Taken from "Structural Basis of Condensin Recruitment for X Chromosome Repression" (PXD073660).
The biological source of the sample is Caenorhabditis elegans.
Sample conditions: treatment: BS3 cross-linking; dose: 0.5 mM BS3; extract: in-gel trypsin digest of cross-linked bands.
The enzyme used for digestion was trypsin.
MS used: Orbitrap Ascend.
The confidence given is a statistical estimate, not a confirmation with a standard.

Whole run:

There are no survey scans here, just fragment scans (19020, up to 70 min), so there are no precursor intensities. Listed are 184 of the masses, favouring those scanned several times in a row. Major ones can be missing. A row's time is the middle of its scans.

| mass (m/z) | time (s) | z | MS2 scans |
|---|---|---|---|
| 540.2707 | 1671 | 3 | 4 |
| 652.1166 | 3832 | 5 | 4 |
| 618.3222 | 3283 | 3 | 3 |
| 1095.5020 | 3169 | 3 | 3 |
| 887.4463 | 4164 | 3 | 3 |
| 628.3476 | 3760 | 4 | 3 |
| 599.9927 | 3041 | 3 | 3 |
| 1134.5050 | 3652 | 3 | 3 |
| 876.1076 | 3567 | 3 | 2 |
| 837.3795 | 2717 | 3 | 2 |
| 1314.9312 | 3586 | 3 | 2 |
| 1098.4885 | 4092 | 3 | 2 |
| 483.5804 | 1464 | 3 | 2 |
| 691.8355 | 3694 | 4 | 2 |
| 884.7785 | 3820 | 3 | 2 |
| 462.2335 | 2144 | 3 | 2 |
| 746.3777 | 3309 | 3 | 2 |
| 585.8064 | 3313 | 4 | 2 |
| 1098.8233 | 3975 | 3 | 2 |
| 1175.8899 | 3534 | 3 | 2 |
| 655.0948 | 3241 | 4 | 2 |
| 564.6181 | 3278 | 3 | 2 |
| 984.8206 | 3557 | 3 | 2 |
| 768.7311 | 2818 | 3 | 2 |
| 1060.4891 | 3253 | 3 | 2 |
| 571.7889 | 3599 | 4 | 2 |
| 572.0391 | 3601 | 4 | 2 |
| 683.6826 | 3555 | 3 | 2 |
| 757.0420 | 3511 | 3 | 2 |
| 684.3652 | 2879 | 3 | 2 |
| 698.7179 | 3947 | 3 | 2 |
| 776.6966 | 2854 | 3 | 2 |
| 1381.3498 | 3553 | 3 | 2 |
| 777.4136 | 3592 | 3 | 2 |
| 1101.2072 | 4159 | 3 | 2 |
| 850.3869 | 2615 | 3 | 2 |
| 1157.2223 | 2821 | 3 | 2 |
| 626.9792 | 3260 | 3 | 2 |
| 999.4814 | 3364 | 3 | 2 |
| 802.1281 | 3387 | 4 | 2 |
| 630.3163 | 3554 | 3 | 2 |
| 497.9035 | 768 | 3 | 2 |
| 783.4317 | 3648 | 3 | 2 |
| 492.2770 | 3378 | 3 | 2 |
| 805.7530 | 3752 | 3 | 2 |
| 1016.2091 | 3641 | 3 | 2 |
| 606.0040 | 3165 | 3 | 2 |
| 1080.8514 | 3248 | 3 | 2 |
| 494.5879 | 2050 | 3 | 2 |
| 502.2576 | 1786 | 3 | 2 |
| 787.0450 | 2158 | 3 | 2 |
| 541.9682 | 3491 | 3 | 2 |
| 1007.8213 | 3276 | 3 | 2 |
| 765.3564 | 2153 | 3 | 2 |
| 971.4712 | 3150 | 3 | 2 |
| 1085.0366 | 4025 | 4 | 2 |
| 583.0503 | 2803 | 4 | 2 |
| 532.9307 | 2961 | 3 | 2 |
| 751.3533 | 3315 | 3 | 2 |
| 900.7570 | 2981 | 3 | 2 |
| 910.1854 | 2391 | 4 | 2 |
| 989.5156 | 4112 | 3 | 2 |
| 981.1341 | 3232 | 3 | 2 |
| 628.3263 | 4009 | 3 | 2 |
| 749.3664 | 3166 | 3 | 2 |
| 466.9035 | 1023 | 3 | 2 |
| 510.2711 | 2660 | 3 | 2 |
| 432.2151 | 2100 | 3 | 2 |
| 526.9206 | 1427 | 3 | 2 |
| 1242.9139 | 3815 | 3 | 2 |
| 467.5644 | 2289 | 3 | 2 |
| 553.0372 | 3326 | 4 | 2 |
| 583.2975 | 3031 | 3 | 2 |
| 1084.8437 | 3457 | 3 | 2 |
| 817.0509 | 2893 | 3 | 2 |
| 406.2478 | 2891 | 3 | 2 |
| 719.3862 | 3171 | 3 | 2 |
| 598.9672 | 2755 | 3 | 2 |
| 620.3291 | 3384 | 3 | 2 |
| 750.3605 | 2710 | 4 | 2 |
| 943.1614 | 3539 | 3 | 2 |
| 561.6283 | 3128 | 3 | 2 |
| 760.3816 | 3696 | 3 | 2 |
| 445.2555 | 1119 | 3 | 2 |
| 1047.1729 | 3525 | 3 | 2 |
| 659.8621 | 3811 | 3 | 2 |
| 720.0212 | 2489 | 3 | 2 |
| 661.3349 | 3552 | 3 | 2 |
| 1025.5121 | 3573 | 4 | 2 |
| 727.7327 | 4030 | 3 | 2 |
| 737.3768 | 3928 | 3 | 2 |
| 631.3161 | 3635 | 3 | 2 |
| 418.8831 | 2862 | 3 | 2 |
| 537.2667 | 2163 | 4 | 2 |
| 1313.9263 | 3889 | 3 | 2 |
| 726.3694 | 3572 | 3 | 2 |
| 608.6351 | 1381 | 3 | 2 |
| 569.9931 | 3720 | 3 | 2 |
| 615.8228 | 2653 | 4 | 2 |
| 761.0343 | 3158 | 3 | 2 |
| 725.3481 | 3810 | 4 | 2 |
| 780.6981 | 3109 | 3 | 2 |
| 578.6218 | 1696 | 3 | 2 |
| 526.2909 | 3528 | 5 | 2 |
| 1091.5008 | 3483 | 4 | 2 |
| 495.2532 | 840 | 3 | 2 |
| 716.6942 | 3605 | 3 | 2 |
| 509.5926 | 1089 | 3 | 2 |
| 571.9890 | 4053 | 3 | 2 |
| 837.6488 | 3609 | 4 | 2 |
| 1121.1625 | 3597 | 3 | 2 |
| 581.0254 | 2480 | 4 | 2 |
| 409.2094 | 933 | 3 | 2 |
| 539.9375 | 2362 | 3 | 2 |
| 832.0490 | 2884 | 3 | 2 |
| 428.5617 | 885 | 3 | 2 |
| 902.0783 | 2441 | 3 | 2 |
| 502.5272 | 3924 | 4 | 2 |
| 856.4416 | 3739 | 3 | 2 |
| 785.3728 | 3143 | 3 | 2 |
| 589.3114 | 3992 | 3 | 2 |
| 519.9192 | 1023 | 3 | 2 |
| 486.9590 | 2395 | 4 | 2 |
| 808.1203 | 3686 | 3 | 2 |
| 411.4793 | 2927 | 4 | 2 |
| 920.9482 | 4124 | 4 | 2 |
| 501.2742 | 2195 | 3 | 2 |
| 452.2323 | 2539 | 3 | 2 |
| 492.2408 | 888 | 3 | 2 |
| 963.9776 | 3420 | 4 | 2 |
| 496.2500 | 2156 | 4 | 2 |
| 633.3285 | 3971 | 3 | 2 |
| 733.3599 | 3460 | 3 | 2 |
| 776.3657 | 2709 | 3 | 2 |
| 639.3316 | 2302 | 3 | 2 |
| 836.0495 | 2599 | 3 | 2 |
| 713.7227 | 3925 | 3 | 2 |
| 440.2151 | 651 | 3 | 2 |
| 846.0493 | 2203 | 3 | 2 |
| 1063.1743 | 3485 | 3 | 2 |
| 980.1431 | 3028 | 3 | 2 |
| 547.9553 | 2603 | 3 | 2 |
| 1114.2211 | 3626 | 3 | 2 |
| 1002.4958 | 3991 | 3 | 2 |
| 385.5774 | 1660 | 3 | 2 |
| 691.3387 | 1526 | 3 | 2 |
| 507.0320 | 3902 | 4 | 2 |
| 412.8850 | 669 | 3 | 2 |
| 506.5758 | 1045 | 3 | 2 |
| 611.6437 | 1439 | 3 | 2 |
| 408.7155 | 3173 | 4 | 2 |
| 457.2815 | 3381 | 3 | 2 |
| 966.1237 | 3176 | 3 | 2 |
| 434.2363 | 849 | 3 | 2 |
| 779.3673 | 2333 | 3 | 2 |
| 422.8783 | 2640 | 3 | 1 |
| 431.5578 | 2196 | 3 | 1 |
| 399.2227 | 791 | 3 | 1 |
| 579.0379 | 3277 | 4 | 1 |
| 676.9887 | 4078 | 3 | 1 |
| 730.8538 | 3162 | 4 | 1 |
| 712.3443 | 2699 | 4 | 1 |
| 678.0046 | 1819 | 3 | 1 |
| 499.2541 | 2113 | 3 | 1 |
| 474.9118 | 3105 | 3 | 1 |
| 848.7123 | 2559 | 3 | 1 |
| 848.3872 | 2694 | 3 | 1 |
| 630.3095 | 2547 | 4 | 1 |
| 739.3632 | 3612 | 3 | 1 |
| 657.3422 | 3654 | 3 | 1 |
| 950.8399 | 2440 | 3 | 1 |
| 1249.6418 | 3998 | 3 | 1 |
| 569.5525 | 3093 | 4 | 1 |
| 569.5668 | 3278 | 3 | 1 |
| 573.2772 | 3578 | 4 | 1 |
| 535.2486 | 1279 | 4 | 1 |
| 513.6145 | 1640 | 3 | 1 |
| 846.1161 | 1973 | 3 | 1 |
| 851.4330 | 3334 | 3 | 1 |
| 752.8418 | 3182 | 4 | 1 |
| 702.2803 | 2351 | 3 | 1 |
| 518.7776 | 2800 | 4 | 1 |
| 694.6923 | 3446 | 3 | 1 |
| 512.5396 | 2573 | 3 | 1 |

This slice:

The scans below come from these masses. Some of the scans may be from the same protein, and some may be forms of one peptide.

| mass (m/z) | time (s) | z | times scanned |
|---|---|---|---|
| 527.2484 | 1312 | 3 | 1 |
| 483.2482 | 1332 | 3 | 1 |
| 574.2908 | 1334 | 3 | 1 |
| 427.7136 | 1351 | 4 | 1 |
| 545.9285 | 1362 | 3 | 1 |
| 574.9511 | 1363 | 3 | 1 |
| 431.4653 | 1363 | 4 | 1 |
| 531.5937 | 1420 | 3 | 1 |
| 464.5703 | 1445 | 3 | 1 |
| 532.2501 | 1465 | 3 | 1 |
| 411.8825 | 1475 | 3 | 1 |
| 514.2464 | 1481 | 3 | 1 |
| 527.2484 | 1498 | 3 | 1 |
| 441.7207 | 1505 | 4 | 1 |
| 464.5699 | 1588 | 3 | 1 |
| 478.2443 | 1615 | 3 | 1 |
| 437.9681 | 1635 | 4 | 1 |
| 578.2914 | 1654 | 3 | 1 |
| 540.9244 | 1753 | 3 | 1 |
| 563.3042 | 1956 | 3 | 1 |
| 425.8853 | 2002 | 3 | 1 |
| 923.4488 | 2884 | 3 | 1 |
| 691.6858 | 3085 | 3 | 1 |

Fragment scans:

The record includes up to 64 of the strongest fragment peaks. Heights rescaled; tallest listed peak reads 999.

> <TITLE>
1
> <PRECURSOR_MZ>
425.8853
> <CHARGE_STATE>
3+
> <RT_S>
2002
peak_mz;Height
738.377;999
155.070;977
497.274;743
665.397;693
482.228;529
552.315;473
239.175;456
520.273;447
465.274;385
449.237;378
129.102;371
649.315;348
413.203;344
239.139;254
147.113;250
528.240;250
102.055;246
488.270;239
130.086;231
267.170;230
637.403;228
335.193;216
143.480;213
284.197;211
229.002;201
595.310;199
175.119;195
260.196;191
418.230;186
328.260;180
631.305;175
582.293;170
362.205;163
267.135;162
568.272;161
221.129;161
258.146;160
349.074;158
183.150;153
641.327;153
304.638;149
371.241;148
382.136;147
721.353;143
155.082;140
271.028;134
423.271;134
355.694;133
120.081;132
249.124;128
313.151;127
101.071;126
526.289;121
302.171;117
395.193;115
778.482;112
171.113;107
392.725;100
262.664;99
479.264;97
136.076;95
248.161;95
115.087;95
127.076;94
Explained peaks: 101.071 = imm Q, 102.055 = imm E, 129.102 = y1-H2O, 130.086 = y1-NH3, 147.113 = y1, 258.146 = y2-NH3, 267.135 = b2-H2O, 362.205 = y3, 395.193 = b3-H2O, 413.203 = b3, 449.237 = y4, 520.273 = y5, 526.289 = b4, 631.305 = y6-H2O, 649.315 = y6
Suggested sequence: [Acetyl]-ELQLTEASSQK
How sure: leaning
Protein: Mitotic chromosome and X-chromosome-associated protein mix-1 (mix-1, Q09591), if the peptide is right

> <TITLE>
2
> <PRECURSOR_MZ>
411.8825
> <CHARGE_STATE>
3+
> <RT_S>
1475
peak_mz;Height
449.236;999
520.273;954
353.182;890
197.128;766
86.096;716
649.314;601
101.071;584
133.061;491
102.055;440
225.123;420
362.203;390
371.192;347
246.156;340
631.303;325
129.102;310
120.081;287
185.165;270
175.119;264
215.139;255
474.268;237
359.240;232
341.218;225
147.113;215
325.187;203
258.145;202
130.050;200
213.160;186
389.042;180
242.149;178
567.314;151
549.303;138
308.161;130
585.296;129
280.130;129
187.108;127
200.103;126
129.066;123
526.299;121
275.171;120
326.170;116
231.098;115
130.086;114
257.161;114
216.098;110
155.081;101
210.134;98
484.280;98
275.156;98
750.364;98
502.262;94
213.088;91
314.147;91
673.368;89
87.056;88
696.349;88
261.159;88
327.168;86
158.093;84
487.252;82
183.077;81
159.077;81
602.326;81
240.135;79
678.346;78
Explained peaks: 86.096 = imm L/I, 101.071 = imm Q, 102.055 = a1, 129.102 = y1-H2O, 130.086 = y1-NH3, 147.113 = y1, 159.077 = int. AS, 213.088 = int. TE-H2O, 215.139 = a2, 216.098 = int. SQ, 225.123 = y4^2, 231.098 = int. TE, 242.149 = int. LQ, 257.161 = y2-H2O, 258.145 = y2-NH3, 275.171 = y2, 353.182 = b3-H2O, 362.203 = y3, 371.192 = b3, 449.236 = y4, 484.280 = b4, 487.252 = y9-H2O^2, 502.262 = y5-H2O, 520.273 = y5, 567.314 = b5-H2O, 631.303 = y6-H2O, 649.314 = y6, 696.349 = b6-H2O, 750.364 = y7
Suggested sequence: ELQLTEASSQK
How sure: confident
Protein: Mitotic chromosome and X-chromosome-associated protein mix-1 (mix-1, Q09591)

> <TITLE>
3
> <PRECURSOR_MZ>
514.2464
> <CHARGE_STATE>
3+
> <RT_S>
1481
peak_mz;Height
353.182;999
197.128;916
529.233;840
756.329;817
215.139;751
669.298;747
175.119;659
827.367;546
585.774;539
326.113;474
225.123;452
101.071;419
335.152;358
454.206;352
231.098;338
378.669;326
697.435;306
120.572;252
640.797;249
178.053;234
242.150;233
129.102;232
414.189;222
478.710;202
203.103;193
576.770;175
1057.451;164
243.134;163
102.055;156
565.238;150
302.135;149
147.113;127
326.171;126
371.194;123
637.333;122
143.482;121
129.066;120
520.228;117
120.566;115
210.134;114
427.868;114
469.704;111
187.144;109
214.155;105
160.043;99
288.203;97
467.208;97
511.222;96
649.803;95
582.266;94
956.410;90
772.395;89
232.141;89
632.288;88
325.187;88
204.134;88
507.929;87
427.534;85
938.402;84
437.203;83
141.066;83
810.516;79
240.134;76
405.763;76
Compared with scan 2, this peptide measures about 307.09 Da heavier. Recurring here: that scan's b3. Moved by the same mass, divided by the ion's charge: scan 2's y1 to 454.206 (y3 here), y2 to 582.266 (y4 here), y3 to 669.298 (y5 here), y4 to 756.329 (y6 here), y4^2 to 378.669 (y6^2 here).
Explained peaks: 101.071 = imm Q, 102.055 = a1, 175.119 = y1, 203.103 = int. TE-CO, 214.155 = int. LQ-CO, 215.139 = a2, 225.123 = b2-H2O, 231.098 = int. TE, 242.150 = int. LQ, 243.134 = b2, 302.135 = int. TEA, 326.113 = y2, 335.152 = y5^2, 353.182 = b3-H2O, 371.194 = b3, 378.669 = y6^2, 414.189 = y7^2, 454.206 = y3, 469.704 = y8-H2O^2, 478.710 = y8^2, 520.228 = y9-H2O^2, 529.233 = y9^2, 565.238 = y4-NH3, 576.770 = y10-H2O^2, 582.266 = y4, 585.774 = y10^2, 640.797 = y11-H2O^2, 649.803 = y11^2, 669.298 = y5, 756.329 = y6, 827.367 = y7, 938.402 = y8-H2O, 956.410 = y8, 1057.451 = y9
Suggested sequence: ELQLTEASSQKC[Trioxidation]R
How sure: fairly confident
Protein: Mitotic chromosome and X-chromosome-associated protein mix-1 (mix-1, Q09591)

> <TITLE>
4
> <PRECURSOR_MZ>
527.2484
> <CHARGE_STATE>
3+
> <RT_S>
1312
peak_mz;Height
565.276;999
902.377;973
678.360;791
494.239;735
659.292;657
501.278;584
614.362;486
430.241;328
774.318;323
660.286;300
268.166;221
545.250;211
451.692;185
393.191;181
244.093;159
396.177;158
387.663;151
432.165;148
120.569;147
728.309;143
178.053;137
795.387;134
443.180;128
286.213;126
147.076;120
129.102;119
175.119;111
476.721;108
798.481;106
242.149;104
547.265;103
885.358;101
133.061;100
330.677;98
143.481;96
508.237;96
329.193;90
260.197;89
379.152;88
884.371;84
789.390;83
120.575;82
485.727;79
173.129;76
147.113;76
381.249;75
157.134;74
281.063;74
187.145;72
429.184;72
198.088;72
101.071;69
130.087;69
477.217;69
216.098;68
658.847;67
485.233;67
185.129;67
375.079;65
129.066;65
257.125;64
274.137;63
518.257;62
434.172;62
Explained peaks: 101.071 = imm Q, 157.134 = int. LA-CO, 175.119 = y1, 185.129 = int. LA, 216.098 = int. N[Deamidated]Q-CO, 242.149 = int. QL, 244.093 = int. N[Deamidated]Q, 274.137 = y5-H2O^2, 329.193 = y3-CH4SO, 330.677 = y6-H2O^2, 379.152 = b6-NH3^2, 387.663 = b6^2, 393.191 = y3, 430.241 = y4-CH4SO, 432.165 = b3, 443.180 = b7-NH3^2, 451.692 = b7^2, 477.217 = y4-NH3, 494.239 = y4, 501.278 = y5-CH4SO, 508.237 = b8^2, 545.250 = b4, 547.265 = y5-H2O, 565.276 = y5, 614.362 = y6-CH4SO, 659.292 = b5, 678.360 = y6, 774.318 = b6, 789.390 = y7-NH3, 884.371 = b7-H2O, 885.358 = b7-NH3, 902.377 = b7
Suggested sequence: C[Carbamidomethyl]RDLNN[Deamidated]QLATAM[Oxidation]R
How sure: fairly confident
Runners-up: C[Carbamidomethyl]RDLN[Deamidated]NQLATAM[Oxidation]R, doubtful
The site of the modification is ambiguous.
Protein: Mitotic chromosome and X-chromosome-associated protein mix-1 (mix-1, Q09591)

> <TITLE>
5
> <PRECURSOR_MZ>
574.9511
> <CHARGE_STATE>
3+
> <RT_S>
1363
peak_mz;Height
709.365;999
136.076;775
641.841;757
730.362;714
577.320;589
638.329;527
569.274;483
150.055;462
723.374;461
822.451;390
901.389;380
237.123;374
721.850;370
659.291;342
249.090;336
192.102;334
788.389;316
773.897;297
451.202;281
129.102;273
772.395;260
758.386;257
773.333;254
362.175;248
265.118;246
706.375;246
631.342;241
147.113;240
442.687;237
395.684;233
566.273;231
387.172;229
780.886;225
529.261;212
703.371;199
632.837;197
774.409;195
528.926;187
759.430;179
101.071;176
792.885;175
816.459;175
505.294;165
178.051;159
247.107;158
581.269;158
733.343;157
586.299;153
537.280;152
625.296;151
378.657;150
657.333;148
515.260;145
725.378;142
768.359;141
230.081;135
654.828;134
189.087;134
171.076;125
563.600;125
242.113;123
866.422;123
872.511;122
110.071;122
Explained peaks: 101.071 = imm Q, 129.102 = y1-H2O, 147.113 = y1, 378.657 = b6-NH3^2, 387.172 = b6^2, 442.687 = b7-NH3^2, 451.202 = b7^2, 537.280 = y4, 569.274 = parent-NH3^3, 638.329 = y5, 659.291 = b5, 709.365 = y6, 773.333 = b6, 822.451 = y7, 901.389 = b7
Suggested sequence: C[Carbamidomethyl]RDLNNQLATAM[Dioxidation]RK
How sure: fairly confident
Protein: Mitotic chromosome and X-chromosome-associated protein mix-1 (mix-1, Q09591)

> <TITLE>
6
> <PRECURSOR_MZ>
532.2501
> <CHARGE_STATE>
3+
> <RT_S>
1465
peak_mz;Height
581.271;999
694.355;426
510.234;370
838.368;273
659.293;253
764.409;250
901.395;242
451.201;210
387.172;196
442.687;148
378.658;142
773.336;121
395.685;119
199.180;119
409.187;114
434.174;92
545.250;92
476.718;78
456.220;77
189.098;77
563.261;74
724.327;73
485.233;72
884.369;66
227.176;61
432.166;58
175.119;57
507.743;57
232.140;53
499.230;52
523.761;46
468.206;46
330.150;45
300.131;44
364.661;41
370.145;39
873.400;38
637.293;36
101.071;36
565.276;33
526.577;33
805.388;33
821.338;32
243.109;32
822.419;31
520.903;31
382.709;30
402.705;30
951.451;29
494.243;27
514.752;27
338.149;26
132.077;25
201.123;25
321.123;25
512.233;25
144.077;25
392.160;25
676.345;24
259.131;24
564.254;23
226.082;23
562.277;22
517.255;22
Relative to scan 5, the neutral mass is about 128.10 Da lighter. Shared peaks include that scan's b5, b6, b6^2, b7 and b7^2. Shifted by that mass: scan 5's y4 to 409.187 (y3 here), y5 to 510.234 (y4 here), y6 to 581.271 (y5 here), y7 to 694.355 (y6 here).
Explained peaks: 101.071 = imm Q, 175.119 = y1, 243.109 = int. NQ, 321.123 = y2-NH3, 330.150 = b5^2, 338.149 = y2, 378.658 = b6-NH3^2, 387.172 = b6^2, 392.160 = y3-NH3, 402.705 = y7-H2O^2, 409.187 = y3, 432.166 = b3, 442.687 = b7-NH3^2, 451.201 = b7^2, 499.230 = b8-NH3^2, 507.743 = b8^2, 510.234 = y4, 517.255 = a4, 526.577 = parent-NH3^3, 545.250 = b4, 563.261 = y5-H2O, 581.271 = y5, 659.293 = b5, 676.345 = y6-H2O, 694.355 = y6, 773.336 = b6, 805.388 = y7-NH3, 822.419 = y7, 873.400 = a7, 884.369 = b7-NH3, 901.395 = b7
Suggested sequence: C[Carbamidomethyl]RDLNNQLATAM[Dioxidation]R
How sure: fairly confident
Protein: Mitotic chromosome and X-chromosome-associated protein mix-1 (mix-1, Q09591)

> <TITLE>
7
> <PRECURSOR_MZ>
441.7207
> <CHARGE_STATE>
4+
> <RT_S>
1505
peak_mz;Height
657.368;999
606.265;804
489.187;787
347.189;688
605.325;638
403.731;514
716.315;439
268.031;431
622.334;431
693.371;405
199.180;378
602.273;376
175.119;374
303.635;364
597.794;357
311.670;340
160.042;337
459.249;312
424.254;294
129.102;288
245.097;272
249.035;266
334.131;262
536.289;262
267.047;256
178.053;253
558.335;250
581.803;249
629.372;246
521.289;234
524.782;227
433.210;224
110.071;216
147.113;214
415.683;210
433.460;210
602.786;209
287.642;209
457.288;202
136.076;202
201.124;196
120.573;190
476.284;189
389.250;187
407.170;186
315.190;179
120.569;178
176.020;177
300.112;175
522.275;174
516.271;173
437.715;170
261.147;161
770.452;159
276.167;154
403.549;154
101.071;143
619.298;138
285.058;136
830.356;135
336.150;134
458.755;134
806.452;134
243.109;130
Explained peaks: 101.071 = imm Q, 129.102 = y1-H2O, 147.113 = y1, 245.097 = b3^2, 261.147 = y4^2, 300.112 = b2-NH3, 311.670 = y5^2, 315.190 = y6-CH4SO^2, 347.189 = y6^2, 403.731 = y7^2, 407.170 = b6-NH3^2, 415.683 = b6^2, 457.288 = y4-CH4SO, 458.755 = y8-H2O^2, 459.249 = y8-NH3^2, 489.187 = b3, 516.271 = y9-NH3^2, 521.289 = y4, 524.782 = y9^2, 558.335 = y5-CH4SO, 581.803 = y10^2, 602.273 = b4, 622.334 = y5, 629.372 = y6-CH4SO, 693.371 = y6, 716.315 = b5, 806.452 = y7, 830.356 = b6
Suggested sequence: C[Carbamidomethyl]RD[Carbamidomethyl]LNNQLATAM[Oxidation]RK
How sure: tentative
Runners-up: [Carbamidomethyl]-C[Carbamidomethyl]RDLNNQLATAM[Oxidation]RK, doubtful
The site of the modification is ambiguous.
Protein: Mitotic chromosome and X-chromosome-associated protein mix-1 (mix-1, Q09591), if the peptide is right

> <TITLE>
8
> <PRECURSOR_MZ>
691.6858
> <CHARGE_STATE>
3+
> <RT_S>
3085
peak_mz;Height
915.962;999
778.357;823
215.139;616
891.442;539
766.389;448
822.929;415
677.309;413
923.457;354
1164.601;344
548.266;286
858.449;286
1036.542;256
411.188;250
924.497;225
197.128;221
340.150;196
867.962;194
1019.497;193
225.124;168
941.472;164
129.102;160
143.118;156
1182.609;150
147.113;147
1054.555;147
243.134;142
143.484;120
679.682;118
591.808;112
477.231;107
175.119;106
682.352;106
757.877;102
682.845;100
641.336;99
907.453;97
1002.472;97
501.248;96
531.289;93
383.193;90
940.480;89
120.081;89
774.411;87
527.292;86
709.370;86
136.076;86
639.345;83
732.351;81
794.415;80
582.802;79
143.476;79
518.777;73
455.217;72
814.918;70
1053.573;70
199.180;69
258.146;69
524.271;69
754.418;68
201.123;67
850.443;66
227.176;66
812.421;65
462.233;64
Explained peaks: 129.102 = y1-H2O, 147.113 = y1, 215.139 = a2, 225.124 = b2-H2O, 243.134 = b2, 258.146 = y2-NH3, 340.150 = b3-H2O, 411.188 = b4-H2O, 462.233 = b8-H2O^2, 477.231 = y4, 501.248 = y9-H2O^2, 518.777 = b9-H2O^2, 524.271 = b5-H2O, 527.292 = int. RELQ, 548.266 = y5, 582.802 = b10-H2O^2, 591.808 = b10^2, 639.345 = b11-H2O^2, 677.309 = y6, 709.370 = y12^2, 757.877 = y13-NH3^2, 766.389 = y13^2, 778.357 = y7, 794.415 = b7-H2O, 812.421 = b7, 822.929 = y14^2, 858.449 = y15^2, 891.442 = y8, 907.453 = y16-NH3^2, 915.962 = y16^2, 923.457 = b8-H2O, 941.472 = b8, 1002.472 = y9-NH3, 1019.497 = y9, 1036.542 = b9-H2O, 1054.555 = b9, 1164.601 = b10-H2O, 1182.609 = b10
Suggested sequence: ELDALNRELQLTEAS[Formyl]SQK
How sure: tentative
Runners-up: ELDALNRELQLTEASS[Formyl]QK, tentative
The site of the modification is ambiguous.
Protein: Mitotic chromosome and X-chromosome-associated protein mix-1 (mix-1, Q09591)

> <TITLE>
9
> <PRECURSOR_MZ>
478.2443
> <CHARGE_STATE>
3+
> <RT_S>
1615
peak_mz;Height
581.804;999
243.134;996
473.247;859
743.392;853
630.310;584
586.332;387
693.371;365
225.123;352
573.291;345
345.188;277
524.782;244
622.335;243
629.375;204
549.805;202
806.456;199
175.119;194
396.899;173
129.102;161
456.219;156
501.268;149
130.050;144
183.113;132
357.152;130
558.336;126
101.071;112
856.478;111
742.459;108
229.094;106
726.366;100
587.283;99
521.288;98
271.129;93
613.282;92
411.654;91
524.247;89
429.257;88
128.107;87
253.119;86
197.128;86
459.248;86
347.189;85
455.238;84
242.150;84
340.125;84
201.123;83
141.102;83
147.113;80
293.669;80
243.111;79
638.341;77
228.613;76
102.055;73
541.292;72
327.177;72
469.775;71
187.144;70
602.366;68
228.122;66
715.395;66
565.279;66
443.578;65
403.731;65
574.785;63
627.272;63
Explained peaks: 101.071 = imm Q, 129.102 = y1-H2O, 130.050 = a1, 147.113 = y1, 243.134 = a2, 253.119 = b2-H2O, 271.129 = b2, 347.189 = y6^2, 357.152 = int. NNQ, 403.731 = y7^2, 459.248 = y8-NH3^2, 521.288 = y4, 524.782 = y9^2, 549.805 = y10-CH4SO^2, 558.336 = y5-CH4SO, 573.291 = y10-NH3^2, 581.804 = y10^2, 622.335 = y5, 627.272 = b5, 629.375 = y6-CH4SO, 638.341 = y11^2, 693.371 = y6, 742.459 = y7-CH4SO, 806.456 = y7
Suggested sequence: [Acetyl]-DLNNQLATAM[Oxidation]RK
How sure: leaning
Protein: Mitotic chromosome and X-chromosome-associated protein mix-1 (mix-1, Q09591), if the peptide is right

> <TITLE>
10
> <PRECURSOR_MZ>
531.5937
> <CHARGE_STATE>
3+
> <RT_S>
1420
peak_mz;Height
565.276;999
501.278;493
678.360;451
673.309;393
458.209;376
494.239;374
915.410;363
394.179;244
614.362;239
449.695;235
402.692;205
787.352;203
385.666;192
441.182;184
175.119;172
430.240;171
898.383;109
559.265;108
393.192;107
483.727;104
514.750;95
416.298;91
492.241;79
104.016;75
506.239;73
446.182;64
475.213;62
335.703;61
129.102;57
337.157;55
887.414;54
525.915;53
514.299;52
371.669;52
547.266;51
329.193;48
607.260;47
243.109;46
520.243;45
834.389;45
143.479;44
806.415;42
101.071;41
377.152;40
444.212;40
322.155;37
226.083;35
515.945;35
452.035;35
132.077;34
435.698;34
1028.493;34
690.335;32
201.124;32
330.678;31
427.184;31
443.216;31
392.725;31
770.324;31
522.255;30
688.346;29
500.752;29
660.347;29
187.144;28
Compared with scan 4, this peptide measures about 13.04 Da heavier. Shared peaks include scan 4's y1, y3, y4, y5 and y6. Moved by the same mass, divided by the ion's charge: that scan's b6 to 787.352, b6^2 to 394.179, b7 to 915.410, b7^2 to 458.209, b8^2 to 514.750.
Explained peaks: 101.071 = imm Q, 175.119 = y1, 243.109 = int. NQ, 322.155 = y2, 329.193 = y3-CH4SO, 330.678 = y6-H2O^2, 337.157 = b5^2, 385.666 = b6-NH3^2, 393.192 = y3, 394.179 = b6^2, 430.240 = y4-CH4SO, 446.182 = b3, 449.695 = b7-NH3^2, 458.209 = b7^2, 494.239 = y4, 501.278 = y5-CH4SO, 506.239 = b8-NH3^2, 514.750 = b8^2, 525.915 = parent-NH3^3, 547.266 = y5-H2O, 559.265 = b4, 565.276 = y5, 614.362 = y6-CH4SO, 660.347 = y6-H2O, 673.309 = b5, 678.360 = y6, 770.324 = b6-NH3, 787.352 = b6, 806.415 = y7, 887.414 = a7, 898.383 = b7-NH3, 915.410 = b7, 1028.493 = b8
Suggested sequence: C[Carbamidomethyl]R[Methyl]DLNNQLATAM[Oxidation]R
How sure: tentative
Runners-up: C[Carbamidomethyl]RD[Methyl]LNNQLATAM[Oxidation]R, doubtful
The site of the modification is ambiguous.
Protein: Mitotic chromosome and X-chromosome-associated protein mix-1 (mix-1, Q09591)

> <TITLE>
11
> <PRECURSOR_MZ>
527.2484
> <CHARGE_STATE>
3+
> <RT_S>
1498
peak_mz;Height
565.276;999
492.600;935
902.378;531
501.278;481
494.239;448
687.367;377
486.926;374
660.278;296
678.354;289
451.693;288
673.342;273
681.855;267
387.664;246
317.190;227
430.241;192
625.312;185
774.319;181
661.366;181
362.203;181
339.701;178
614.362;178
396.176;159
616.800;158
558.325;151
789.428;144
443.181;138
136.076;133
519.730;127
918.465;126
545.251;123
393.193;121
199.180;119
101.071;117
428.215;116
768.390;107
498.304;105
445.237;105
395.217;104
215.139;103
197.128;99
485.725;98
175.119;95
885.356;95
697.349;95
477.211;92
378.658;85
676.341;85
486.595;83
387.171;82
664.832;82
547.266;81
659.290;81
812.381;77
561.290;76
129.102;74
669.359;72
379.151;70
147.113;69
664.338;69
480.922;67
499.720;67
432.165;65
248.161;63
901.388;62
Same precursor as scan 4, but 3 min later. A modification may sit on another residue here, which would move the fragments between the two sites. Recurring here: that scan's b6^2, b7, b7^2, y1, y3, y4, y5 and y6.
Explained peaks: 101.071 = imm Q, 175.119 = y1, 378.658 = b6-H2O^2, 379.151 = b6-NH3^2, 387.664 = b6^2, 393.193 = y3, 430.241 = y4-CH4SO, 432.165 = b3, 443.181 = b7-NH3^2, 451.693 = b7^2, 477.211 = y4-NH3, 494.239 = y4, 499.720 = b8-NH3^2, 501.278 = y5-CH4SO, 545.251 = b4, 547.266 = y5-H2O, 565.276 = y5, 614.362 = y6-CH4SO, 660.278 = b5, 678.354 = y6, 774.319 = b6, 885.356 = b7-NH3, 902.378 = b7
Suggested sequence: C[Carbamidomethyl]RDLN[Deamidated]NQLATAM[Oxidation]R
How sure: leaning
Runners-up: C[Carbamidomethyl]RDLNN[Deamidated]QLATAM[Oxidation]R, doubtful
The site of the modification is ambiguous.
Protein: Mitotic chromosome and X-chromosome-associated protein mix-1 (mix-1, Q09591)

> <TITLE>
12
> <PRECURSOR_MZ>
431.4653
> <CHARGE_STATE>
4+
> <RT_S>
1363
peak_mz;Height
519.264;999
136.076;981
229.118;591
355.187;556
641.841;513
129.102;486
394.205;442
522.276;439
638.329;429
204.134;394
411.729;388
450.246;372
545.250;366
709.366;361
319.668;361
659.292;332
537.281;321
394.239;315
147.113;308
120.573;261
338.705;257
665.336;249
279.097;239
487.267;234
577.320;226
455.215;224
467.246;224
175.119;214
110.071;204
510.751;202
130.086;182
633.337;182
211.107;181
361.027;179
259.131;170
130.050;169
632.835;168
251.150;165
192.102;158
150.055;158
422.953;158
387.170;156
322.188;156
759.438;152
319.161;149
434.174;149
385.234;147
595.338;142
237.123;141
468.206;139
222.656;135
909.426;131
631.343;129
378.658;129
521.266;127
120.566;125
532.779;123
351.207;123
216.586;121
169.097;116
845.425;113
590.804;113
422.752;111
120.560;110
The same neutral mass as scan 5, at another charge and at about the same time. The peaks in common include scan 5's b5, b6^2, y1, y4, y5 and y6.
Explained peaks: 129.102 = y1-H2O, 130.086 = y1-NH3, 147.113 = y1, 216.586 = b3^2, 237.123 = y6^3, 319.668 = y5^2, 355.187 = y6^2, 378.658 = b6-NH3^2, 387.170 = b6^2, 411.729 = y7^2, 467.246 = y8-NH3^2, 532.779 = y9^2, 537.281 = y4, 545.250 = b4, 638.329 = y5, 659.292 = b5, 709.366 = y6
Suggested sequence: C[Carbamidomethyl]RDLNNQLATAM[Dioxidation]RK
How sure: fairly confident
Protein: Mitotic chromosome and X-chromosome-associated protein mix-1 (mix-1, Q09591)

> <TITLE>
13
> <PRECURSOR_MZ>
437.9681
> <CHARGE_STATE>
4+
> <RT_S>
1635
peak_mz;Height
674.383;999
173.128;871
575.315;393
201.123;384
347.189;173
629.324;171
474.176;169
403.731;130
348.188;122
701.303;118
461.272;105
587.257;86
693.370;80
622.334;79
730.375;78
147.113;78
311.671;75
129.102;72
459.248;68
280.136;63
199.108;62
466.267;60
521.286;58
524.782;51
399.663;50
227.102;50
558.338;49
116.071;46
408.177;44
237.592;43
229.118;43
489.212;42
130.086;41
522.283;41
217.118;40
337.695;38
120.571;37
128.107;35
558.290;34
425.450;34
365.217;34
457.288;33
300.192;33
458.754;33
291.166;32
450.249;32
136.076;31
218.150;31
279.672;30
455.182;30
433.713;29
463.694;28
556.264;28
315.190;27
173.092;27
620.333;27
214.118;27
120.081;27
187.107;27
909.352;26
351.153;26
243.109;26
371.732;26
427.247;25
Explained peaks: 129.102 = y1-H2O, 130.086 = y1-NH3, 147.113 = y1, 237.592 = b3^2, 279.672 = y5-CH4SO^2, 311.671 = y5^2, 315.190 = y6-CH4SO^2, 347.189 = y6^2, 351.153 = b5^2, 371.732 = y7-CH4SO^2, 399.663 = b6-NH3^2, 403.731 = y7^2, 408.177 = b6^2, 433.713 = parent-NH3^4, 450.249 = y3, 457.288 = y4-CH4SO, 458.754 = y8-H2O^2, 459.248 = y8-NH3^2, 463.694 = b7-NH3^2, 474.176 = b3, 521.286 = y4, 524.782 = y9^2, 558.338 = y5-CH4SO, 587.257 = b4, 622.334 = y5, 693.370 = y6, 701.303 = b5
Suggested sequence: [Acetyl]-C[Carbamidomethyl]RDLNNQLATAM[Oxidation]RK
How sure: fairly confident
Protein: Mitotic chromosome and X-chromosome-associated protein mix-1 (mix-1, Q09591)

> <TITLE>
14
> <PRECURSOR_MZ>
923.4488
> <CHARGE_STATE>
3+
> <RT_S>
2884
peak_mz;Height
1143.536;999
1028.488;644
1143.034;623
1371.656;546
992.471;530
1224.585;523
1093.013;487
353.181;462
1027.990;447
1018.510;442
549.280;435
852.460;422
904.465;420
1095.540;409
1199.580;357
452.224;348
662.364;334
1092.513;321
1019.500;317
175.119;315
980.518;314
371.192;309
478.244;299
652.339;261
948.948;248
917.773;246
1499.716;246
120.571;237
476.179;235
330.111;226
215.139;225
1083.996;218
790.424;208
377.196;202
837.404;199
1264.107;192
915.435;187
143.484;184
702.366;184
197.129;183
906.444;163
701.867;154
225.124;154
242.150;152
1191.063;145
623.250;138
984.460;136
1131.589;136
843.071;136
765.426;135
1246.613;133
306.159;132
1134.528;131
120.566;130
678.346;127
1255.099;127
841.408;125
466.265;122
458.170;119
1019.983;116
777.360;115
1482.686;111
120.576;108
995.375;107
Against scan 3, the neutral mass is about 1227.61 Da heavier. The peaks in common include that scan's b3 and y1. Moved by the same mass, divided by the ion's charge: scan 3's y5^2 to 948.948 (y16^2 here), y6^2 to 992.471 (y17^2 here), y7^2 to 1027.990 (y18^2 here), y8^2 to 1092.513 (y19^2 here), y9^2 to 1143.034 (y20^2 here).
Explained peaks: 175.119 = y1, 215.139 = a2, 225.124 = b2-H2O, 242.150 = int. LQ, 306.159 = y2, 353.181 = b3-H2O, 371.192 = b3, 377.196 = y3, 466.265 = b4-H2O, 478.244 = y4, 549.280 = y5, 662.364 = y6, 701.867 = y12^2, 702.366 = y12^2 13C, 777.360 = y13^2, 790.424 = y7, 841.408 = y14^2, 904.465 = y8, 917.773 = parent-NH3^3, 948.948 = y16^2, 992.471 = y17^2, 1018.510 = y9, 1027.990 = y18^2, 1028.488 = y18^2 13C, 1083.996 = y19-NH3^2, 1092.513 = y19^2, 1093.013 = y19^2 13C, 1131.589 = y10, 1134.528 = y20-NH3^2, 1143.034 = y20^2, 1143.536 = y20^2 13C, 1191.063 = y21-NH3^2, 1199.580 = y21^2, 1246.613 = y11, 1255.099 = y22-NH3^2
Suggested sequence: ELQLTEASSQKC[Trioxidation]RDLNNQLATAMR
How sure: fairly confident
Protein: Mitotic chromosome and X-chromosome-associated protein mix-1 (mix-1, Q09591)

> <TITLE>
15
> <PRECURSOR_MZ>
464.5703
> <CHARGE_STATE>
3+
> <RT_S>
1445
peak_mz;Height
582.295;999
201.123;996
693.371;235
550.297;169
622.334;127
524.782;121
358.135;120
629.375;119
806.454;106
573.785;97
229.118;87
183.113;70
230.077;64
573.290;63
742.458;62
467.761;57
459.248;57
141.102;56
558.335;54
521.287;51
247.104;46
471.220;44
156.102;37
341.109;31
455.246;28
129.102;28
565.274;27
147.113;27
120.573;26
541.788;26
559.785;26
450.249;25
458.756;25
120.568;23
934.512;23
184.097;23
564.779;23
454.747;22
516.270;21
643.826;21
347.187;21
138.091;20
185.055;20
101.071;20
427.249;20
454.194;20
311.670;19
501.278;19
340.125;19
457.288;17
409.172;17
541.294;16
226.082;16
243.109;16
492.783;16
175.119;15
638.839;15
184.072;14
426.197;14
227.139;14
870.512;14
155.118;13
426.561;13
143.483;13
Relative to scan 13, this peptide measures about 357.15 Da lighter. The peaks in common include that scan's y1, y3, y4, y5, y5^2, y6, y6^2 and y9^2.
Explained peaks: 101.071 = imm Q, 129.102 = y1-H2O, 147.113 = y1, 201.123 = a2, 229.118 = b2, 230.077 = int. N[Deamidated]N, 243.109 = int. NQ, 311.670 = y5^2, 347.187 = y6^2, 358.135 = int. N[Deamidated]NQ, 450.249 = y3, 457.288 = y4-CH4SO, 458.756 = y8-H2O^2, 459.248 = y8-NH3^2, 467.761 = y8^2, 471.220 = int. LN[Deamidated]NQ, 492.783 = y9-CH4SO^2, 516.270 = y9-NH3^2, 521.287 = y4, 524.782 = y9^2, 550.297 = y10-CH4SO^2, 558.335 = y5-CH4SO, 573.290 = y10-H2O^2, 573.785 = y10-NH3^2, 582.295 = y10^2, 622.334 = y5, 629.375 = y6-CH4SO, 638.839 = y11^2, 693.371 = y6, 742.458 = y7-CH4SO, 806.454 = y7, 870.512 = y8-CH4SO, 934.512 = y8
Suggested sequence: DLN[Deamidated]NQLATAM[Oxidation]RK
How sure: fairly confident
Protein: Mitotic chromosome and X-chromosome-associated protein mix-1 (mix-1, Q09591)

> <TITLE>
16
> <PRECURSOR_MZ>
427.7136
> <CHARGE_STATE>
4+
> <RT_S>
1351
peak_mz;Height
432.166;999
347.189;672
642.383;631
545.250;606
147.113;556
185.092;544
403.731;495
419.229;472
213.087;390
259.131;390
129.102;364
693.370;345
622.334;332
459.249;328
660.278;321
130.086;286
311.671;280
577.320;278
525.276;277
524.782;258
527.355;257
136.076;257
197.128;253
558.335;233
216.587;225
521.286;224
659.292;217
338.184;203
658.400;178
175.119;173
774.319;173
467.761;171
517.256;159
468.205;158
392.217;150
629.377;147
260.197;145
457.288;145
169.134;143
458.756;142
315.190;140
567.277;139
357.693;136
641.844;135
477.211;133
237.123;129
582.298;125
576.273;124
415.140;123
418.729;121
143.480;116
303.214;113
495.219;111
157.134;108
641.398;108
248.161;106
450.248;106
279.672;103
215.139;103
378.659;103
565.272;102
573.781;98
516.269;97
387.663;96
Compared with scan 4, the neutral mass is about 128.10 Da heavier. The peaks in common include that scan's b3, b4, b5, b6 and b6^2. Shifted by that mass: scan 4's y1 to 303.214 (y2 here), y3 to 521.286 (y4 here), y4 to 622.334 (y5 here), y5 to 693.370 (y6 here).
Explained peaks: 129.102 = y1-H2O, 130.086 = y1-NH3, 147.113 = y1, 216.587 = b3^2, 279.672 = y5-CH4SO^2, 303.214 = y2, 311.671 = y5^2, 315.190 = y6-CH4SO^2, 338.184 = y6-H2O^2, 347.189 = y6^2, 378.659 = b6-H2O^2, 387.663 = b6^2, 403.731 = y7^2, 415.140 = b3-NH3, 432.166 = b3, 450.248 = y3, 457.288 = y4-CH4SO, 458.756 = y8-H2O^2, 459.249 = y8-NH3^2, 467.761 = y8^2, 516.269 = y9-H2O^2, 517.256 = a4, 521.286 = y4, 525.276 = y9^2, 545.250 = b4, 558.335 = y5-CH4SO, 573.781 = y10-NH3^2, 582.298 = y10^2, 622.334 = y5, 629.377 = y6-CH4SO, 659.292 = b5, 693.370 = y6, 774.319 = b6
Suggested sequence: C[Carbamidomethyl]RDLNN[Deamidated]QLATAM[Oxidation]RK
How sure: leaning
Runners-up: C[Carbamidomethyl]RDLN[Deamidated]NQLATAM[Oxidation]RK, doubtful
The site of the modification is ambiguous.
Protein: Mitotic chromosome and X-chromosome-associated protein mix-1 (mix-1, Q09591)

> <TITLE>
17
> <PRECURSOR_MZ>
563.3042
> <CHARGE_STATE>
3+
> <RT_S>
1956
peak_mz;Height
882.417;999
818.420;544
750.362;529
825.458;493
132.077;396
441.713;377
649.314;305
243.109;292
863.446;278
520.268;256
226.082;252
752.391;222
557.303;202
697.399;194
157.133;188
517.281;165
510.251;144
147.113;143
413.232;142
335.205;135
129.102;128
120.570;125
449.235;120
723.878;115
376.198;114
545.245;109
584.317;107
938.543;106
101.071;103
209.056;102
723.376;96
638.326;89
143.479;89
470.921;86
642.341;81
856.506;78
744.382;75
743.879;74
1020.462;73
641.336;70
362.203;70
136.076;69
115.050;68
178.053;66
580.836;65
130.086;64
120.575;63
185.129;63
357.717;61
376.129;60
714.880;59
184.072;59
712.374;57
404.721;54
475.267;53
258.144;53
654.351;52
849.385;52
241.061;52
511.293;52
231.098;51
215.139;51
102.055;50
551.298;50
Relative to scan 2, the neutral mass is about 454.27 Da heavier. The peaks in common include that scan's y1, y3, y4, y5, y6 and y7. Shifted by that mass: that scan's b3 to 825.458 (b7 here), b4 to 938.543 (b8 here).
Explained peaks: 101.071 = imm Q, 102.055 = imm E, 129.102 = y1-H2O, 130.086 = y1-NH3, 147.113 = y1, 157.133 = a2, 185.129 = b2, 258.144 = y2-NH3, 362.203 = y3, 404.721 = b7-NH3^2, 413.232 = b7^2, 449.235 = y4, 511.293 = b9-H2O^2, 520.268 = y5, 557.303 = parent-H2O^3, 584.317 = b5, 649.314 = y6, 697.399 = b6, 743.879 = y13-NH3^2, 744.382 = y13-NH3^2 13C, 750.362 = y7, 752.391 = y13^2, 825.458 = b7, 863.446 = y8, 938.543 = b8
Suggested sequence: ALNRELQLTEASSQK
How sure: confident
Protein: Mitotic chromosome and X-chromosome-associated protein mix-1 (mix-1, Q09591)

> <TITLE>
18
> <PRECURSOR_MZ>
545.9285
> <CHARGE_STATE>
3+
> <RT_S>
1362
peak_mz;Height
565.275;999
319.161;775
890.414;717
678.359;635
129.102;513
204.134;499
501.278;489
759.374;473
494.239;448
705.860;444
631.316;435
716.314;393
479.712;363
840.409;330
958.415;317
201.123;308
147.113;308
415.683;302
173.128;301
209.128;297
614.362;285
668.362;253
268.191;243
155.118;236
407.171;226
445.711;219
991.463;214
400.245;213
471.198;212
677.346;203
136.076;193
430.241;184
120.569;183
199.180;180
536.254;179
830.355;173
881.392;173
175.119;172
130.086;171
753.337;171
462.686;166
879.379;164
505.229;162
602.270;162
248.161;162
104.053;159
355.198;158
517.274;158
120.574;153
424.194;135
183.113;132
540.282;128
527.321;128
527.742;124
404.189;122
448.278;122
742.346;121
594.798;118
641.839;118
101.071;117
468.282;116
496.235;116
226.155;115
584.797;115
Explained peaks: 101.071 = imm Q, 104.053 = imm M, 175.119 = y1, 407.171 = b6-NH3^2, 415.683 = b6^2, 430.241 = y4-CH4SO, 471.198 = b7-NH3^2, 479.712 = b7^2, 494.239 = y4, 501.278 = y5-CH4SO, 527.742 = b8-NH3^2, 536.254 = b8^2, 565.275 = y5, 602.270 = b4, 614.362 = y6-CH4SO, 678.359 = y6, 716.314 = b5, 830.355 = b6, 958.415 = b7
Suggested sequence: C[Carbamidomethyl]RD[Carbamidomethyl]LNNQLATAM[Oxidation]R
How sure: tentative
Runners-up: [Carbamidomethyl]-C[Carbamidomethyl]RDLNNQLATAM[Oxidation]R, doubtful
The site of the modification is ambiguous.
Protein: Mitotic chromosome and X-chromosome-associated protein mix-1 (mix-1, Q09591), if the peptide is right

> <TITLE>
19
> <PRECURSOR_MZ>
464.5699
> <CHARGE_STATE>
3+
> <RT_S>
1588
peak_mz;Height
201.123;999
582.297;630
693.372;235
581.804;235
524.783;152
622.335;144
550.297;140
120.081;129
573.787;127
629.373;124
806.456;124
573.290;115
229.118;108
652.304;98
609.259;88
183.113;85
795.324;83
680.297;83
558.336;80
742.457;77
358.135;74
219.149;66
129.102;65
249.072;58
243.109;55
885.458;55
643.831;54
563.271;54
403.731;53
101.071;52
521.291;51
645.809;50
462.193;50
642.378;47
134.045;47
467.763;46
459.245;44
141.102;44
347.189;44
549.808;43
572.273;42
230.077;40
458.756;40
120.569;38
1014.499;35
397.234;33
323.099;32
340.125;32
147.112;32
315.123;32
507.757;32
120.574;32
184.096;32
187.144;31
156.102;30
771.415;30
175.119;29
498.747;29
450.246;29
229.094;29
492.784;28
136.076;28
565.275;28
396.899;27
The same precursor as scan 15, but 2 min later. Recurring here: scan 15's y4, y5, y6, y6^2, y7, y8^2, y9^2 and y10^2.
Explained peaks: 101.071 = imm Q, 129.102 = y1-H2O, 147.112 = y1, 201.123 = a2, 229.118 = b2, 230.077 = int. N[Deamidated]N, 243.109 = int. NQ, 347.189 = y6^2, 358.135 = int. N[Deamidated]NQ, 403.731 = y7^2, 450.246 = y3, 458.756 = y8-H2O^2, 459.245 = y8-NH3^2, 467.763 = y8^2, 492.784 = y9-CH4SO^2, 521.291 = y4, 524.783 = y9^2, 550.297 = y10-CH4SO^2, 558.336 = y5-CH4SO, 573.290 = y10-H2O^2, 573.787 = y10-NH3^2, 582.297 = y10^2, 622.335 = y5, 629.373 = y6-CH4SO, 693.372 = y6, 742.457 = y7-CH4SO, 806.456 = y7
Suggested sequence: DLN[Deamidated]NQLATAM[Oxidation]RK
How sure: fairly confident
Protein: Mitotic chromosome and X-chromosome-associated protein mix-1 (mix-1, Q09591)

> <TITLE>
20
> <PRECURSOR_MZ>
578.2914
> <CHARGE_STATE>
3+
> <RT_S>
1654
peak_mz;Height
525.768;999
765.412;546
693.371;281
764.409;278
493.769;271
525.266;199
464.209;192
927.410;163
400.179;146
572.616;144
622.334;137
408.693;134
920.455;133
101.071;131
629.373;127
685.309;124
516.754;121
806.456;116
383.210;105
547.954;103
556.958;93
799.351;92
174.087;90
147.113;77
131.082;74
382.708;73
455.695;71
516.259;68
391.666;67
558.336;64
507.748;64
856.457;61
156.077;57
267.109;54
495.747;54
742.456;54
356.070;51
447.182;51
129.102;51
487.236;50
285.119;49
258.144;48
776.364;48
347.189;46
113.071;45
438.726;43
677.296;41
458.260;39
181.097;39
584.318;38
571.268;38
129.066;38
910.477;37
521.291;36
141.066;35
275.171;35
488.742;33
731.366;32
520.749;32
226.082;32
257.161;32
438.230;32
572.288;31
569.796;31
Against scan 13, the neutral mass is about 15.99 Da lighter. Shared peaks include that scan's y1, y4, y5, y6 and y6^2. Shifted by that mass, divided by the ion's charge: scan 13's b4 to 571.268, b5 to 685.309, b6^2 to 400.179.
Explained peaks: 101.071 = imm Q, 129.102 = y1-H2O, 147.113 = y1, 347.189 = y6^2, 391.666 = b6-NH3^2, 400.179 = b6^2, 455.695 = b7-NH3^2, 464.209 = b7^2, 520.749 = b8^2, 521.291 = y4, 556.958 = parent-CH4SO^3, 558.336 = y5-CH4SO, 571.268 = b4, 572.288 = parent-H2O^3, 572.616 = parent-NH3^3, 622.334 = y5, 629.373 = y6-CH4SO, 685.309 = b5, 693.371 = y6, 742.456 = y7-CH4SO, 799.351 = b6, 806.456 = y7, 927.410 = b7
Suggested sequence: [Delta:H(2)C(2)]-C[Carbamidomethyl]RDLNNQLATAM[Oxidation]RK
How sure: leaning
Protein: Mitotic chromosome and X-chromosome-associated protein mix-1 (mix-1, Q09591), if the peptide is right

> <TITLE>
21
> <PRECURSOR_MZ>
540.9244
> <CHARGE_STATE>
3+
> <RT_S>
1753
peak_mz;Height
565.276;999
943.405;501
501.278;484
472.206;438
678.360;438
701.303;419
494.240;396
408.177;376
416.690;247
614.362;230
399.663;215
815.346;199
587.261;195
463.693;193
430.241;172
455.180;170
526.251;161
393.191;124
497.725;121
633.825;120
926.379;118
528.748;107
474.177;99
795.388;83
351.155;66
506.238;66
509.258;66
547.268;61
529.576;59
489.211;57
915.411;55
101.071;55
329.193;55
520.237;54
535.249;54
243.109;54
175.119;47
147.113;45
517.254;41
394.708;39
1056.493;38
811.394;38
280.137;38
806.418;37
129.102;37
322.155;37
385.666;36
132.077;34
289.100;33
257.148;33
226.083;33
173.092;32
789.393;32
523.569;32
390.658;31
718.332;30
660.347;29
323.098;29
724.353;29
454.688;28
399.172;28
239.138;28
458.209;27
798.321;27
Against scan 13, the neutral mass is about 128.09 Da lighter. The peaks in common include that scan's b3, b4, b5, b5^2 and b6^2. Shifted by that mass: scan 13's y3 to 322.155 (y2 here), y4 to 393.191 (y3 here), y5 to 494.240 (y4 here), y6 to 565.276 (y5 here).
Explained peaks: 101.071 = imm Q, 173.092 = int. AT, 175.119 = y1, 243.109 = int. NQ, 322.155 = y2, 329.193 = y3-CH4SO, 351.155 = b5^2, 393.191 = y3, 394.708 = y7-H2O^2, 399.172 = b6-H2O^2, 399.663 = b6-NH3^2, 408.177 = b6^2, 430.241 = y4-CH4SO, 463.693 = b7-NH3^2, 472.206 = b7^2, 474.177 = b3, 494.240 = y4, 501.278 = y5-CH4SO, 520.237 = b8-NH3^2, 528.748 = b8^2, 535.249 = parent-NH3^3, 547.268 = y5-H2O, 565.276 = y5, 587.261 = b4, 614.362 = y6-CH4SO, 660.347 = y6-H2O, 678.360 = y6, 701.303 = b5, 789.393 = y7-NH3, 798.321 = b6-NH3, 806.418 = y7, 815.346 = b6, 915.411 = a7, 926.379 = b7-NH3, 943.405 = b7, 1056.493 = b8
Suggested sequence: [Acetyl]-C[Carbamidomethyl]RDLNNQLATAM[Oxidation]R
How sure: leaning
Protein: Mitotic chromosome and X-chromosome-associated protein mix-1 (mix-1, Q09591), if the peptide is right

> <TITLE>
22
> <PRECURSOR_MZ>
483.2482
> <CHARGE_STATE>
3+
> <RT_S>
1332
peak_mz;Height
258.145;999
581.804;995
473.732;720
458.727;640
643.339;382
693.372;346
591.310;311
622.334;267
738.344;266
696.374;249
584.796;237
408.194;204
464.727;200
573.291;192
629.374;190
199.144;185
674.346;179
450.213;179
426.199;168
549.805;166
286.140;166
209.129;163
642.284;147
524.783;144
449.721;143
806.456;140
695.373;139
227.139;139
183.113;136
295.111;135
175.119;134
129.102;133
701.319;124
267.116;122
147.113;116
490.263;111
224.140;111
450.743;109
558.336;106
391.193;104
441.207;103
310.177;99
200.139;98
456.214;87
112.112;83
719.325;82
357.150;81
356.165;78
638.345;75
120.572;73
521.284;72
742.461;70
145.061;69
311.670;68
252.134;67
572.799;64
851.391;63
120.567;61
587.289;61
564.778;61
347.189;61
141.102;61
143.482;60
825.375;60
Explained peaks: 129.102 = y1-H2O, 145.061 = a1, 147.113 = y1, 258.145 = a2, 286.140 = b2, 311.670 = y5^2, 347.189 = y6^2, 357.150 = int. NNQ, 521.284 = y4, 524.783 = y9^2, 549.805 = y10-CH4SO^2, 558.336 = y5-CH4SO, 572.799 = y10-H2O^2, 573.291 = y10-NH3^2, 581.804 = y10^2, 622.334 = y5, 629.374 = y6-CH4SO, 638.345 = y11^2, 642.284 = b5, 693.372 = y6, 738.344 = b6-NH3, 742.461 = y7-CH4SO, 806.456 = y7
Suggested sequence: [Carbamidomethyl]-DLNNQLATAM[Oxidation]RK
How sure: tentative
Runners-up: D[Carbamidomethyl]LNNQLATAM[Oxidation]RK, tentative
The site of the modification is ambiguous.
Protein: Mitotic chromosome and X-chromosome-associated protein mix-1 (mix-1, Q09591)

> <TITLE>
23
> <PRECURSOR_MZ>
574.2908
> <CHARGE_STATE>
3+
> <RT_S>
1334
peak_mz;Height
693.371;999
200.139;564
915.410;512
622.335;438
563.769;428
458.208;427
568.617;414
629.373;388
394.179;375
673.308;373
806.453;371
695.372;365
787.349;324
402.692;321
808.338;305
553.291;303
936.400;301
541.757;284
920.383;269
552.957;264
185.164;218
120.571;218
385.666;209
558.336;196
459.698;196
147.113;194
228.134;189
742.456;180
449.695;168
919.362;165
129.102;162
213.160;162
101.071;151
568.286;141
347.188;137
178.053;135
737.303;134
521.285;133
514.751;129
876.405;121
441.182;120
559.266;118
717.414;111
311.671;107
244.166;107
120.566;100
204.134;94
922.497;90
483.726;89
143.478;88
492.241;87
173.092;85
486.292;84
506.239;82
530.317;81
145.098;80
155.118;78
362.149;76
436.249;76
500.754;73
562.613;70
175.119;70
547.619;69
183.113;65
Against scan 13, the neutral mass is about 27.99 Da lighter. Recurring here: scan 13's y1, y4, y5, y5^2, y6 and y6^2. Shifted by that mass, divided by the ion's charge: scan 13's b4 to 559.266, b5 to 673.308, b6^2 to 394.179.
Explained peaks: 101.071 = imm Q, 129.102 = y1-H2O, 145.098 = int. AT-CO, 147.113 = y1, 173.092 = int. AT, 200.139 = int. LN-CO, 228.134 = int. LN, 311.671 = y5^2, 347.188 = y6^2, 385.666 = b6-NH3^2, 394.179 = b6^2, 449.695 = b7-NH3^2, 458.208 = b7^2, 506.239 = b8-NH3^2, 514.751 = b8^2, 521.285 = y4, 541.757 = b9-NH3^2, 552.957 = parent-CH4SO^3, 553.291 = parent-CH4SO^3 13C, 558.336 = y5-CH4SO, 559.266 = b4, 568.286 = parent-H2O^3, 568.617 = parent-NH3^3, 622.335 = y5, 629.373 = y6-CH4SO, 673.308 = b5, 693.371 = y6, 742.456 = y7-CH4SO, 787.349 = b6, 806.453 = y7, 915.410 = b7
Suggested sequence: C[Carbamidomethyl]R[Methyl]DLNNQLATAM[Oxidation]RK
How sure: tentative
Runners-up: C[Carbamidomethyl]RD[Methyl]LNNQLATAM[Oxidation]RK, doubtful
The site of the modification is ambiguous.
Protein: Mitotic chromosome and X-chromosome-associated protein mix-1 (mix-1, Q09591)

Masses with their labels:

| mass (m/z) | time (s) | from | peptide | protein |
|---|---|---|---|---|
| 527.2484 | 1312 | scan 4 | C[Carbamidomethyl]RDLNN[Deamidated]QLATAM[Oxidation]R (site uncertain) | mix-1 |
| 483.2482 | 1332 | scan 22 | [Carbamidomethyl]-DLNNQLATAM[Oxidation]RK (site uncertain) | mix-1 |
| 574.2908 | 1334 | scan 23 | C[Carbamidomethyl]R[Methyl]DLNNQLATAM[Oxidation]RK (site uncertain) | mix-1 |
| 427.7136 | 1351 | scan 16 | C[Carbamidomethyl]RDLNN[Deamidated]QLATAM[Oxidation]RK (site uncertain) | mix-1 |
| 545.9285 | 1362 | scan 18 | C[Carbamidomethyl]RD[Carbamidomethyl]LNNQLATAM[Oxidation]R (only a guess) | mix-1, if the peptide is right |
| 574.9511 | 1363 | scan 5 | C[Carbamidomethyl]RDLNNQLATAM[Dioxidation]RK | mix-1 |
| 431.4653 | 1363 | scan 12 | C[Carbamidomethyl]RDLNNQLATAM[Dioxidation]RK | mix-1 |
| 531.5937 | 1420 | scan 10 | C[Carbamidomethyl]R[Methyl]DLNNQLATAM[Oxidation]R (site uncertain) | mix-1 |
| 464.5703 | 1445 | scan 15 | DLN[Deamidated]NQLATAM[Oxidation]RK | mix-1 |
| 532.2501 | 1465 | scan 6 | C[Carbamidomethyl]RDLNNQLATAM[Dioxidation]R | mix-1 |
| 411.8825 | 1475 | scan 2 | ELQLTEASSQK | mix-1 |
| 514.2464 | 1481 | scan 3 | ELQLTEASSQKC[Trioxidation]R | mix-1 |
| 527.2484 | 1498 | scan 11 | C[Carbamidomethyl]RDLN[Deamidated]NQLATAM[Oxidation]R (site uncertain) | mix-1 |
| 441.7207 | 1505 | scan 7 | C[Carbamidomethyl]RD[Carbamidomethyl]LNNQLATAM[Oxidation]RK (only a guess) | mix-1, if the peptide is right |
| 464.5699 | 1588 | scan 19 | DLN[Deamidated]NQLATAM[Oxidation]RK | mix-1 |
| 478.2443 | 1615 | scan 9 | [Acetyl]-DLNNQLATAM[Oxidation]RK (uncertain) | mix-1, if the peptide is right |
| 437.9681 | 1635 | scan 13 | [Acetyl]-C[Carbamidomethyl]RDLNNQLATAM[Oxidation]RK | mix-1 |
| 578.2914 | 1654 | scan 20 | [Delta:H(2)C(2)]-C[Carbamidomethyl]RDLNNQLATAM[Oxidation]RK (uncertain) | mix-1, if the peptide is right |
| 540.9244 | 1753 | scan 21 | [Acetyl]-C[Carbamidomethyl]RDLNNQLATAM[Oxidation]R (uncertain) | mix-1, if the peptide is right |
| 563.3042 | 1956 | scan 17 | ALNRELQLTEASSQK | mix-1 |
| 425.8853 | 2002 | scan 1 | [Acetyl]-ELQLTEASSQK (uncertain) | mix-1, if the peptide is right |
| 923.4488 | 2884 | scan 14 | ELQLTEASSQKC[Trioxidation]RDLNNQLATAMR | mix-1 |
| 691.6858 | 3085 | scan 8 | ELDALNRELQLTEAS[Formyl]SQK (site uncertain) | mix-1 |

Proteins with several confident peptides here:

- Scans 2, 3, 4, 5, 6, 8, 10, 11, 12, 13, 14, 15, 16, 17, 19, 22 and 23: 8 peptides of Mitotic chromosome and X-chromosome-associated protein mix-1 (mix-1, Q09591). These scans cover residues 709-740 of its 1244 residues. Scans 1, 7, 9, 18, 20 and 21 may belong here too.